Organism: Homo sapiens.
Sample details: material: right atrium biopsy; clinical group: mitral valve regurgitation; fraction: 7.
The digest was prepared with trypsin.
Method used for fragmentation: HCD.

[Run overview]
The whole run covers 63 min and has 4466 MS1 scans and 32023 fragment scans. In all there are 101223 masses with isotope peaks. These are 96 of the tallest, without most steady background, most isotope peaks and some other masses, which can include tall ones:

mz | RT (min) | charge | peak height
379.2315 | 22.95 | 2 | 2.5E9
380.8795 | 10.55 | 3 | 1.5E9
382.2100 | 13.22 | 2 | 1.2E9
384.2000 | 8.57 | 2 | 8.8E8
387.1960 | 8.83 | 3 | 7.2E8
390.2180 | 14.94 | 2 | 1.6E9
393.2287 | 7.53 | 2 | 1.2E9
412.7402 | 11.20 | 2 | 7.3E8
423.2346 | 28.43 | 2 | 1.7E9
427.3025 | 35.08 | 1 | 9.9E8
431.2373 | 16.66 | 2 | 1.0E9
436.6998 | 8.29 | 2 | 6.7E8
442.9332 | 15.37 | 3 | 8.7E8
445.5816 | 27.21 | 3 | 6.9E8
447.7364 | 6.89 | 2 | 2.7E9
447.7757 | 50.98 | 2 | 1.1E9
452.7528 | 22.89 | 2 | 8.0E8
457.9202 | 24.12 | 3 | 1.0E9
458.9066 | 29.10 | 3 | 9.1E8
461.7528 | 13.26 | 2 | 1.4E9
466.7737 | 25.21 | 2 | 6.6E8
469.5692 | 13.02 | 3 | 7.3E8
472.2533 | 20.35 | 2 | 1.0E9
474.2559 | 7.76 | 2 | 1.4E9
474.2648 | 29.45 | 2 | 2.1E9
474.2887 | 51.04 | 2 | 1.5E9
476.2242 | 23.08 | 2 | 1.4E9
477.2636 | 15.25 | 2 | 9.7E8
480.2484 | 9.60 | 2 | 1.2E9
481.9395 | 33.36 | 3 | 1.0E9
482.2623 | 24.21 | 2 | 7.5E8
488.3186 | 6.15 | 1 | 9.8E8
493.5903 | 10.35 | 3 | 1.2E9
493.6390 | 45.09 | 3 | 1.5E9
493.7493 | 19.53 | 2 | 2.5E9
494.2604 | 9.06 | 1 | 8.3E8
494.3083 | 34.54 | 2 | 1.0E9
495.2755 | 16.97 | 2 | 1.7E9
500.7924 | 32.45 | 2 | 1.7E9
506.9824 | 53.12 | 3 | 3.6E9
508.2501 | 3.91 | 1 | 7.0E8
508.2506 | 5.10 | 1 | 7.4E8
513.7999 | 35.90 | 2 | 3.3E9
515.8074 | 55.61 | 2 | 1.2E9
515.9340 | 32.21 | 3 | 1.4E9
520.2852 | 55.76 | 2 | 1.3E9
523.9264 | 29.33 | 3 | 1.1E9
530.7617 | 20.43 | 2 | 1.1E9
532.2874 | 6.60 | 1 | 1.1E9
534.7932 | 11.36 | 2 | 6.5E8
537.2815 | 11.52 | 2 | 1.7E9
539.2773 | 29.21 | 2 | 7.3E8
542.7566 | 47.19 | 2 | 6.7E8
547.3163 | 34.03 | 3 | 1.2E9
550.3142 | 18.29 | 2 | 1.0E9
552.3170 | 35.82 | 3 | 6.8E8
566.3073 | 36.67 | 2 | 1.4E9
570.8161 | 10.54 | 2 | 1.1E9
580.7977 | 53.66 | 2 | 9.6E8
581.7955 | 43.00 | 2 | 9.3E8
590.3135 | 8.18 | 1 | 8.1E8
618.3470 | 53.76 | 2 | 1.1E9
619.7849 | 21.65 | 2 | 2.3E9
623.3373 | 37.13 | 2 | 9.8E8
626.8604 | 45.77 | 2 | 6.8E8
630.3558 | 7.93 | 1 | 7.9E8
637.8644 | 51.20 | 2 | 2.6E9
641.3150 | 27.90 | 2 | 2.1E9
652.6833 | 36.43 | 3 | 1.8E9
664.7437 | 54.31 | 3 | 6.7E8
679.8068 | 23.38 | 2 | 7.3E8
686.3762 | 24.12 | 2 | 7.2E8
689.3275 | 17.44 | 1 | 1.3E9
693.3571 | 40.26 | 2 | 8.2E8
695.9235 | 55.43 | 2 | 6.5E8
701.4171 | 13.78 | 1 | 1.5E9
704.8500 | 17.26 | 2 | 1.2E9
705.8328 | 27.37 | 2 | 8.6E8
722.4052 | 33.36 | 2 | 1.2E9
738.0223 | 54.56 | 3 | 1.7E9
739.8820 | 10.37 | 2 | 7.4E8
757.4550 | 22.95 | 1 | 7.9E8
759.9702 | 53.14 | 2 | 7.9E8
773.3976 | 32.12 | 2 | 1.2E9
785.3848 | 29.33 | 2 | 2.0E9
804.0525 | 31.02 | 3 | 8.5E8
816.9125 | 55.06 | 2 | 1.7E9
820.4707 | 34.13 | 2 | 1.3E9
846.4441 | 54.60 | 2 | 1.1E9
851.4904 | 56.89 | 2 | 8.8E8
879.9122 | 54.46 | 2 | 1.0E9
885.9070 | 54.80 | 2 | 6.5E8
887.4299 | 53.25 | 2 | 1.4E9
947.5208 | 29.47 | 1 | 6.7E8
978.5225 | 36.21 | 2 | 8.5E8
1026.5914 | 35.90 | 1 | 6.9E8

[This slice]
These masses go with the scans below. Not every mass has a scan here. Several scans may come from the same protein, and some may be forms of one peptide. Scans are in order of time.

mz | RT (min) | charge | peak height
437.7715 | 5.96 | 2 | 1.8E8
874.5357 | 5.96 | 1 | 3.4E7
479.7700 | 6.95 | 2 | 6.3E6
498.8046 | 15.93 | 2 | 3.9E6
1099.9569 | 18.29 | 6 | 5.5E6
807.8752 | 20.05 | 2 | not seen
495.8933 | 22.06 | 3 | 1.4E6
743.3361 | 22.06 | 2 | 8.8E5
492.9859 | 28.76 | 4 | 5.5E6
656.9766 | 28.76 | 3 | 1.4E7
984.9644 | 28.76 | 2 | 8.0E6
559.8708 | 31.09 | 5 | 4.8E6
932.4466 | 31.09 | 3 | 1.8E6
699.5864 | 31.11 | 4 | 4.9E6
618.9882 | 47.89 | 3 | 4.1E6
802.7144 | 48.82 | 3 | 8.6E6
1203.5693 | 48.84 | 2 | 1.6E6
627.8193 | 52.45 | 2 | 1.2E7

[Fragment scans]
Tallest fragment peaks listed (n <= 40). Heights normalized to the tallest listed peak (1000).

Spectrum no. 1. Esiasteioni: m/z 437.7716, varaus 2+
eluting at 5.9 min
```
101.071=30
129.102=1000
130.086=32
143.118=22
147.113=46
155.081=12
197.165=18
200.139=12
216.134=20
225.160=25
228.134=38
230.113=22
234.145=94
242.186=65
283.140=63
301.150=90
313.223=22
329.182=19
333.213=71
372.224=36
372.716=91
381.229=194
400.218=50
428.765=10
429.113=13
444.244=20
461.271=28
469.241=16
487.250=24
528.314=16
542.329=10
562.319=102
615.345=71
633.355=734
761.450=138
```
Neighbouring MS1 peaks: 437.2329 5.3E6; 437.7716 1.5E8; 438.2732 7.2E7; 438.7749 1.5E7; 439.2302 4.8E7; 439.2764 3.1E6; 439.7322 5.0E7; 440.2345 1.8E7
Marked peaks: 101.07 -> Q immonium, 129.10 -> y1-H2O+, 130.09 -> y1-NH3+, 147.11 -> y1+, 200.14 -> internal KA, 216.13 -> y2-H2O+, 225.16 -> b2-NH3+, 228.13 -> internal QV, 230.11 -> internal TQ, 234.15 -> y2+, 242.19 -> b2+, 283.14 -> internal ATQ-H2O, 301.15 -> internal ATQ, 313.22 -> b3+, 329.18 -> internal TQV, 333.21 -> y3+, 372.22 -> y7-H2O++, 372.72 -> y7-NH3++, 381.23 -> y7++, 400.22 -> internal ATQV, 428.77 -> precursor-H2O++, 444.24 -> y4-NH3+, 461.27 -> y4+, 542.33 -> b5+, 562.32 -> y5+, 615.35 -> y6-H2O+, 633.36 -> y6+, 761.45 -> y7+
Best candidate: LKATQVSK, near certain, 99%

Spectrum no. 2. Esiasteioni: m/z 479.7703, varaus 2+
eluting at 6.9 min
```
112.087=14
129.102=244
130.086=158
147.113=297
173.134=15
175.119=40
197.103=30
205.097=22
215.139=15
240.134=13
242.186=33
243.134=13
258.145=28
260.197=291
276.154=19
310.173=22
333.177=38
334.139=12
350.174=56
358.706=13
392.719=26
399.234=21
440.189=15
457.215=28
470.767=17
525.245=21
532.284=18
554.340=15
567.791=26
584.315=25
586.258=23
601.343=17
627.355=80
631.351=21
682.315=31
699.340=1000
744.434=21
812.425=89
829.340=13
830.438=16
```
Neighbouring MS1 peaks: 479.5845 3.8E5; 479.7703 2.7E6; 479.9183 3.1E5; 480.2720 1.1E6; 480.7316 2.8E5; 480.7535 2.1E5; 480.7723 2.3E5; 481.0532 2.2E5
Marked peaks: 112.09 -> R-NH3 immonium, 129.10 -> y1-H2O+, 130.09 -> y1-NH3+, 147.11 -> y1+, 215.14 -> a2+, 242.19 -> y2-H2O+, 243.13 -> b2+, 260.20 -> y2+, 350.17 -> b6++, 358.71 -> y6++, 399.23 -> b3+, 457.22 -> internal RGQD, 470.77 -> precursor-H2O++, 584.32 -> b5+, 682.32 -> b6-NH3+, 699.34 -> b6+, 812.43 -> b7+
Best candidate: LERGQDIK, near certain, 99%

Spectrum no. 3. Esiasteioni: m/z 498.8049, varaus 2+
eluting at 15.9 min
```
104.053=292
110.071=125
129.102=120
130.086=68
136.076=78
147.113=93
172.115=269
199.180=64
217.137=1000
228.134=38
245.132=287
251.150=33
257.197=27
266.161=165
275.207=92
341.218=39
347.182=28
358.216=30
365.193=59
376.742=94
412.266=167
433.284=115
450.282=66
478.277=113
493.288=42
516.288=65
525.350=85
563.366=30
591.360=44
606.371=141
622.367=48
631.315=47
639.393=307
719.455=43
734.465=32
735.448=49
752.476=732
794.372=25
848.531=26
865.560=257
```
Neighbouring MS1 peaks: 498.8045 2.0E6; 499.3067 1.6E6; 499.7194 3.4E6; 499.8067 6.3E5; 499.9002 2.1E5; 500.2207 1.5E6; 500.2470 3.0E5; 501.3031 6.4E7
Marked peaks: 104.05 -> M immonium, 110.07 -> H immonium, 129.10 -> y1-H2O+, 130.09 -> y1-NH3+, 147.11 -> y1+, 217.14 -> a2+, 228.13 -> internal LN, 245.13 -> b2+, 251.15 -> internal LH, 257.20 -> y2-H2O+, 266.16 -> internal HK, 275.21 -> y2+, 341.22 -> internal LLN, 358.22 -> b3+, 365.19 -> internal NLH, 376.74 -> y6++, 412.27 -> y3+, 433.28 -> y7++, 478.28 -> internal LNLH, 493.29 -> internal NLHK, 525.35 -> y4+, 622.37 -> y5-NH3+, 639.39 -> y5+, 735.45 -> y6-NH3+, 752.48 -> y6+, 848.53 -> y7-NH3+, 865.56 -> y7+
Best candidate: MLLNLHKK, near certain, 99%

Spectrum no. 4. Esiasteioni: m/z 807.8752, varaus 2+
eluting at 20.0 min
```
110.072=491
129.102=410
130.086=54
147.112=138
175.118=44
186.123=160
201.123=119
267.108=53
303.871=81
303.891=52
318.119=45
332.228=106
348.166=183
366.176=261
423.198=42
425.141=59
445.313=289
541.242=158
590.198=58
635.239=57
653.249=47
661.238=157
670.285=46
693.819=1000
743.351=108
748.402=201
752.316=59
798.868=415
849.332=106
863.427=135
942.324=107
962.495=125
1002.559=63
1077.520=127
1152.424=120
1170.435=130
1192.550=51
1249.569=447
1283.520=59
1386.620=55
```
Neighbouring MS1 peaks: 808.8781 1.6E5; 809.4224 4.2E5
Marked peaks: 110.07 -> H immonium, 129.10 -> y1-H2O+, 130.09 -> y1-NH3+, 147.11 -> y1+, 186.12 -> internal GK, 201.12 -> a2+, 332.23 -> y3+, 348.17 -> b3-H2O+, 366.18 -> b3+, 423.20 -> b4+, 425.14 -> internal HGN[+0.9840]D, 445.31 -> y4+, 635.24 -> b6-H2O+, 653.25 -> b6+, 693.82 -> y13++, 743.35 -> y14++, 748.40 -> y7+, 752.32 -> b7+, 798.87 -> precursor-H2O++, 849.33 -> b8-H2O+, 863.43 -> y8+, 962.50 -> y9+, 1077.52 -> y10+, 1152.42 -> b11-H2O+, 1170.44 -> b11+, 1192.55 -> y11+, 1249.57 -> y12+, 1283.52 -> b12+, 1386.62 -> y13+
Best candidate: EVHGN[+0.9840]DVDGMDLGKK, near certain, 99%

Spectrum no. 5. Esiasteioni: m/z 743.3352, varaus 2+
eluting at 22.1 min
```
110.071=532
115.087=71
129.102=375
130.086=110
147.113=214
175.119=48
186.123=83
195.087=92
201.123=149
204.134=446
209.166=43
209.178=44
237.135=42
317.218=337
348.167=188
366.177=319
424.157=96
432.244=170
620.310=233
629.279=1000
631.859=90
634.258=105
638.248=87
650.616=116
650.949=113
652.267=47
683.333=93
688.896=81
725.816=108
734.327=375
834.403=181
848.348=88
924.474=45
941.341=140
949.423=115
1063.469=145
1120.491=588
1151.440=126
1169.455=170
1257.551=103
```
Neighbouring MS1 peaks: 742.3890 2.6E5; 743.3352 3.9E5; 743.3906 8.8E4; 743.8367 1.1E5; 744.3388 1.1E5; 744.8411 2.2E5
Relative to scan 4, this peptide measures about 129.08 Da lighter. Recurring here: scan 4's b3+ and y1+. Moved by the same mass, divided by the ion's charge: scan 4's y11+ to 1063.47 (y10+ here), y12+ to 1120.49 (y11+ here), y13+ to 1257.55 (y12+ here), y13++ to 629.28 (y12++ here).
Marked peaks: 110.07 -> H immonium, 129.10 -> y1-H2O+, 130.09 -> y1-NH3+, 147.11 -> y1+, 186.12 -> y2-H2O+, 195.09 -> internal HG, 201.12 -> a2+, 204.13 -> y2+, 237.14 -> internal VH, 317.22 -> y3+, 348.17 -> b3-H2O+, 366.18 -> b3+, 424.16 -> internal HGND, 432.24 -> y4+, 620.31 -> y6+, 629.28 -> y12++, 634.26 -> b6-H2O+, 652.27 -> b6+, 734.33 -> precursor-H2O++, 834.40 -> y8+, 848.35 -> b8-H2O+, 949.42 -> y9+, 1063.47 -> y10+, 1120.49 -> y11+, 1151.44 -> b11-H2O+, 1169.46 -> b11+, 1257.55 -> y12+
Best candidate: EVHGNDVDGMDLGK, near certain, 99%

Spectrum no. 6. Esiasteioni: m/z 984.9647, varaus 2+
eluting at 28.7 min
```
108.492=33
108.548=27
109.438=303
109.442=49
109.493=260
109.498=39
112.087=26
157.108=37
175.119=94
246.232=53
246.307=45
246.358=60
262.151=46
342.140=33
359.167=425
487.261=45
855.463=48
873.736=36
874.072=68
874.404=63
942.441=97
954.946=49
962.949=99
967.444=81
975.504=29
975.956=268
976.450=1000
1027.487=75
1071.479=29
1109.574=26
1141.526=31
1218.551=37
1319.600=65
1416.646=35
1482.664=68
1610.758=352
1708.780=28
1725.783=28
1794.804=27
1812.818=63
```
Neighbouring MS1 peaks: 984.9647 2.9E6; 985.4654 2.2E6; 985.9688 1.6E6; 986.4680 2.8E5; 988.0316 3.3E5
Marked peaks: 112.09 -> R-NH3 immonium, 157.11 -> y1-H2O+, 175.12 -> y1+, 262.15 -> y2+, 342.14 -> b3-NH3+, 359.17 -> b3+, 487.26 -> b4+, 942.44 -> y7+, 975.96 -> precursor-H2O++, 976.45 -> precursor-NH3++, 1027.49 -> b8+, 1071.48 -> y8+, 1141.53 -> b9+, 1218.55 -> y9+, 1319.60 -> y10+, 1416.65 -> b11+, 1482.66 -> y11+, 1610.76 -> y12+, 1725.78 -> y13+, 1794.80 -> b14+, 1812.82 -> y14+
Best candidate: RSDKYTFENFQYQSR, near certain, 99%

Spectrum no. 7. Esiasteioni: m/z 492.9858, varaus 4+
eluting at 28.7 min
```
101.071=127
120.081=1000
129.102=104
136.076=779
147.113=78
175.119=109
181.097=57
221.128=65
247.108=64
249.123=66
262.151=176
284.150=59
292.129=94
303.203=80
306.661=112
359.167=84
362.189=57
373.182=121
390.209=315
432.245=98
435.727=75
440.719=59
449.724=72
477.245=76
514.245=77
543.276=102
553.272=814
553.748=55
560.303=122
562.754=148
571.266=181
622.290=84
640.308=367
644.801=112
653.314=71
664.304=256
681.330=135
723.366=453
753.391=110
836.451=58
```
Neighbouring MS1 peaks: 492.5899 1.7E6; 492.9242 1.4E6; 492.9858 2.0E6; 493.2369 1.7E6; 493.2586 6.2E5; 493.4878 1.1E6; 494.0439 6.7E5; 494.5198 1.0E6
The same neutral mass as scan 6, in a different charge state and at about the same time. The peaks in common include that scan's b3+, y1+ and y2+.
Marked peaks: 101.07 -> Q immonium, 120.08 -> F immonium, 136.08 -> Y immonium, 175.12 -> y1+, 221.13 -> internal TF-CO, 249.12 -> internal TF, 262.15 -> y2+, 292.13 -> internal QY, 359.17 -> b3+, 373.18 -> y3-NH3+, 390.21 -> y3+, 440.72 -> b7-H2O++, 449.72 -> b7++, 514.25 -> b8++, 553.27 -> y4+, 562.75 -> b9-NH3++, 571.27 -> b9++, 644.80 -> b10++, 664.30 -> y5-NH3+, 681.33 -> y5+
Best candidate: RSDKYTFENFQYQSR, near certain, 99%

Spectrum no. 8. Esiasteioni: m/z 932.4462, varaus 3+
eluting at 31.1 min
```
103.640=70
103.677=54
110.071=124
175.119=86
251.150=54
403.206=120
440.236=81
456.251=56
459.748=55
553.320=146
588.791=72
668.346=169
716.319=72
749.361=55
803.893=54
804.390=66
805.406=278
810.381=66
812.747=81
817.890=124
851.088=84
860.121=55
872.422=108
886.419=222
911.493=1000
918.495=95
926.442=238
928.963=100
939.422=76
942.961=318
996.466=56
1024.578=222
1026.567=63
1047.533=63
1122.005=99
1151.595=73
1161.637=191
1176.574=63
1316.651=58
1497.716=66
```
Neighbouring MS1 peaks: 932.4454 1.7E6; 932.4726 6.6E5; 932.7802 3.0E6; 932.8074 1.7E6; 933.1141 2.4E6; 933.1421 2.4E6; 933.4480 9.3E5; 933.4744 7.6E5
Marked peaks: 110.07 -> H immonium, 175.12 -> y1+, 403.21 -> y6++, 440.24 -> y3+, 459.75 -> y7++, 553.32 -> y4+, 588.79 -> y9++, 668.35 -> y5+, 716.32 -> b6+, 805.41 -> y6+, 810.38 -> b14++, 812.75 -> y20+++, 851.09 -> y21+++, 918.50 -> y7+, 926.44 -> precursor-H2O+++, 939.42 -> b16++, 1047.53 -> y8+, 1122.01 -> b19++, 1176.57 -> y9+, 1316.65 -> b11+
Best candidate: EDDSIRPFKVETSDEEIHDLHQR, very likely, 90%
Probable co-eluting peptide: GC[+57.0215]GPEKDHVYLQLHHLPPEQLATR, charge 3, m/z 932.47; its peaks: 911.49 -> y8+, 1024.58 -> y9+, 1161.64 -> y10+, 1497.72 -> b13+

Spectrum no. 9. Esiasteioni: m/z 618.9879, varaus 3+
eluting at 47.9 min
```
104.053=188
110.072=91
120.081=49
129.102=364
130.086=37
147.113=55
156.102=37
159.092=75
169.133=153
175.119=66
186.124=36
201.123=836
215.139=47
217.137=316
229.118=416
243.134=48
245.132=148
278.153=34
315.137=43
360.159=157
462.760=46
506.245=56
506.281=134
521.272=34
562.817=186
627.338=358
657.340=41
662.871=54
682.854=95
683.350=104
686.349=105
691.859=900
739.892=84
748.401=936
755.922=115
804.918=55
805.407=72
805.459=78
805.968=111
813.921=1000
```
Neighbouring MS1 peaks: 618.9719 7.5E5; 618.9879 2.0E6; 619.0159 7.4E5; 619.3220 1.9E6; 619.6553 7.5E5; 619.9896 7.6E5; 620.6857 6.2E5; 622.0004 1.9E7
Marked peaks: 104.05 -> M immonium, 110.07 -> H immonium, 175.12 -> y1+, 201.12 -> a2+, 215.14 -> internal LE-CO, 217.14 -> internal IM-CO, 229.12 -> b2+, 243.13 -> internal LE, 245.13 -> internal IM, 360.16 -> b3+, 462.76 -> y8++, 506.28 -> y9++, 562.82 -> y10++, 627.34 -> y11++, 657.34 -> y6-NH3+, 682.85 -> y12-H2O++, 683.35 -> y12-NH3++, 691.86 -> y12++, 739.89 -> y13-NH3++, 748.40 -> y13++, 804.92 -> y14-H2O++, 805.41 -> b14++, 813.92 -> y14++
Best candidate: DIMLEELSHLSNR[+14.0157]GAR, likely, 80%; alternatively something else, long shot, 20%

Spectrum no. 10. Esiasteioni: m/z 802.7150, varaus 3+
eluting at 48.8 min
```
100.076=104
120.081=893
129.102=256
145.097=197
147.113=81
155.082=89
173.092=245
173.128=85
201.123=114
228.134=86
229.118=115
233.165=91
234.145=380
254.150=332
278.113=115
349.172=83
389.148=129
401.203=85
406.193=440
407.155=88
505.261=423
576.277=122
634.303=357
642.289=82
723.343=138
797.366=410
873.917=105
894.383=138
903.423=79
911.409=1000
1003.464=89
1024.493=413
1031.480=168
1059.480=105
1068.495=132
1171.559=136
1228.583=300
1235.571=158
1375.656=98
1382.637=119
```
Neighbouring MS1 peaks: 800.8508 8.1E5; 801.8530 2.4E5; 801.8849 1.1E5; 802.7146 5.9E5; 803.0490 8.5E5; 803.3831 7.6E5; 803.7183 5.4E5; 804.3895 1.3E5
Marked peaks: 120.08 -> F immonium, 129.10 -> y1-H2O+, 145.10 -> a2+, 147.11 -> y1+, 155.08 -> b2-H2O+, 173.09 -> b2+, 173.13 -> internal TV-CO, 201.12 -> internal TV, 228.13 -> internal IN, 229.12 -> internal VE, 234.15 -> y2+, 254.15 -> b3-H2O+, 278.11 -> internal NY, 349.17 -> y3+, 389.15 -> internal VEC[+57.0215], 401.20 -> b4+, 406.19 -> y4+, 407.16 -> internal NYE, 505.26 -> y5+, 634.30 -> y6+, 642.29 -> b6-H2O+, 797.37 -> y7+, 873.92 -> y15++, 894.38 -> y8-NH3+, 903.42 -> b8+, 911.41 -> y8+, 1003.46 -> y17++, 1024.49 -> y9+, 1031.48 -> b9+, 1059.48 -> y18-NH3++, 1171.56 -> y10+, 1228.58 -> y11+, 1235.57 -> b11+, 1375.66 -> y12+, 1382.64 -> b12+
Best candidate: ATVEC[+57.0215]VKDQFGFINYEVGDSK, near certain, 99%

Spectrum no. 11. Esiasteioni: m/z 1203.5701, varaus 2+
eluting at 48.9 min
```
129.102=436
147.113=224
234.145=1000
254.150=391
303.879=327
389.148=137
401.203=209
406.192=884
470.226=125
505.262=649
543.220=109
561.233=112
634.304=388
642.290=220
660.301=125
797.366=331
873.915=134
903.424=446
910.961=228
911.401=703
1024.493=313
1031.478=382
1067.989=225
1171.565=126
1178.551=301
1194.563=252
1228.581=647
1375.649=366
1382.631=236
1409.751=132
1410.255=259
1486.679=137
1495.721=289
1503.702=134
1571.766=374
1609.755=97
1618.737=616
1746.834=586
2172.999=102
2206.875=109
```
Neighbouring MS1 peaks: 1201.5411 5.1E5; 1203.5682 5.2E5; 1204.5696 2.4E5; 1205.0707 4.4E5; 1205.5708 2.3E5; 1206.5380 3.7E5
Same neutral mass as scan 10, in a different charge state and at about the same time. Recurring here: scan 10's y6+, y7+, y8+, y9+, y10+, y11+, y12+ and y15++.
Marked peaks: 129.10 -> y1-H2O+, 147.11 -> y1+, 234.15 -> y2+, 254.15 -> b3-H2O+, 389.15 -> internal VEC[+57.0215], 401.20 -> b4+, 406.19 -> y4+, 505.26 -> y5+, 543.22 -> b5-H2O+, 561.23 -> b5+, 634.30 -> y6+, 642.29 -> b6-H2O+, 660.30 -> b6+, 797.37 -> y7+, 873.92 -> y15++, 903.42 -> b8+, 911.40 -> y8+, 1024.49 -> y9+, 1031.48 -> b9+, 1067.99 -> y18++, 1171.57 -> y10+, 1178.55 -> b10+, 1194.56 -> precursor-H2O++, 1228.58 -> y11+, 1375.65 -> y12+, 1382.63 -> b12+, 1486.68 -> y13-NH3+, 1495.72 -> b13+, 1503.70 -> y13+, 1609.76 -> b14+, 1618.74 -> y14+, 1746.83 -> y15+, 2173.00 -> b19+
Best candidate: ATVEC[+57.0215]VKDQFGFINYEVGDSK, near certain, 99%

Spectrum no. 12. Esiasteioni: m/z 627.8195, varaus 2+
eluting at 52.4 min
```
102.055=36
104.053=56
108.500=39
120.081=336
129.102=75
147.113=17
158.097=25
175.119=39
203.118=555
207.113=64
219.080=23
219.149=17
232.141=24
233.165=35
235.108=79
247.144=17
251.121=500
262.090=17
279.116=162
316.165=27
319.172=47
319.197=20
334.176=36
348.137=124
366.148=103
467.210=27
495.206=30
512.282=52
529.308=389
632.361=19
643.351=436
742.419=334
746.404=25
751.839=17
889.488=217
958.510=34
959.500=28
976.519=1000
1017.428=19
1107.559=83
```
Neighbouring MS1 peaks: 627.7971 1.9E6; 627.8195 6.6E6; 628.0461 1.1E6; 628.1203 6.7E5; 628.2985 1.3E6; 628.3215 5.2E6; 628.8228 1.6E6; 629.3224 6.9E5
Marked peaks: 104.05 -> M immonium, 120.08 -> F immonium, 175.12 -> y1+, 207.11 -> internal SF-CO, 219.08 -> internal MS, 219.15 -> internal FV-CO, 232.14 -> y2+, 235.11 -> internal SF, 247.14 -> internal FV, 251.12 -> a2+, 279.12 -> b2+, 316.17 -> internal SFV-H2O, 319.17 -> y3+, 334.18 -> internal SFV, 348.14 -> b3-H2O+, 366.15 -> b3+, 495.21 -> b4-H2O+, 512.28 -> y5-NH3+, 529.31 -> y5+, 643.35 -> y6+, 742.42 -> y7+, 889.49 -> y8+, 958.51 -> y9-H2O+, 959.50 -> y9-NH3+, 976.52 -> y9+, 1107.56 -> y10+
Best candidate: FMSFVNPLSGR, near certain, 99%

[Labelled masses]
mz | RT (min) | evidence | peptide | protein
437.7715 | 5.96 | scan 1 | LKATQVSK | GSN
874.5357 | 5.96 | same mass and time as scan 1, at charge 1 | LKATQVSK | GSN
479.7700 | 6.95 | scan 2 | LERGQDIK | CKMT2
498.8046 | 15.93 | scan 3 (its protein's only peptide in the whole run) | MLLNLHKK | PSMD14 (rests on one peptide)
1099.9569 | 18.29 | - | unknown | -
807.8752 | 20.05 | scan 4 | EVHGN[+0.9840]DVDGMDLGKK | MYOZ2
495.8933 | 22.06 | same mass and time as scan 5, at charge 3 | EVHGNDVDGMDLGK | MYOZ2
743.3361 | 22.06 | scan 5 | EVHGNDVDGMDLGK | MYOZ2
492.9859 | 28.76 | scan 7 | RSDKYTFENFQYQSR | MYOZ2
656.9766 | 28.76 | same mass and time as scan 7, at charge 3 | RSDKYTFENFQYQSR | MYOZ2
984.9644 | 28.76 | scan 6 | RSDKYTFENFQYQSR | MYOZ2
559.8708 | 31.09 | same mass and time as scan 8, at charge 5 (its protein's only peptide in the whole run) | EDDSIRPFKVETSDEEIHDLHQR | EPHX1 (rests on one peptide)
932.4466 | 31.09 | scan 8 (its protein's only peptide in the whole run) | EDDSIRPFKVETSDEEIHDLHQR | EPHX1 (rests on one peptide)
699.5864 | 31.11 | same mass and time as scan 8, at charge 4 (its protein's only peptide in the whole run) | EDDSIRPFKVETSDEEIHDLHQR | EPHX1 (rests on one peptide)
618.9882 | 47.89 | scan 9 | DIMLEELSHLSNR[+14.0157]GAR (uncertain) | MYOZ2, if the peptide is right
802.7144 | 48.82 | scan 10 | ATVEC[+57.0215]VKDQFGFINYEVGDSK | CSDE1
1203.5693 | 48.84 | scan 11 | ATVEC[+57.0215]VKDQFGFINYEVGDSK | CSDE1
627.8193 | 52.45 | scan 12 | FMSFVNPLSGR | MYOZ2

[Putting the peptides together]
- Scans 4, 5, 6, 7 and 12: 4 peptides of Myozenin-2 (MYOZ2, Q9NPC6). These scans cover residues 21-35, 64-78 and 219-229 of its 264 residues. Scan 9 may belong here too.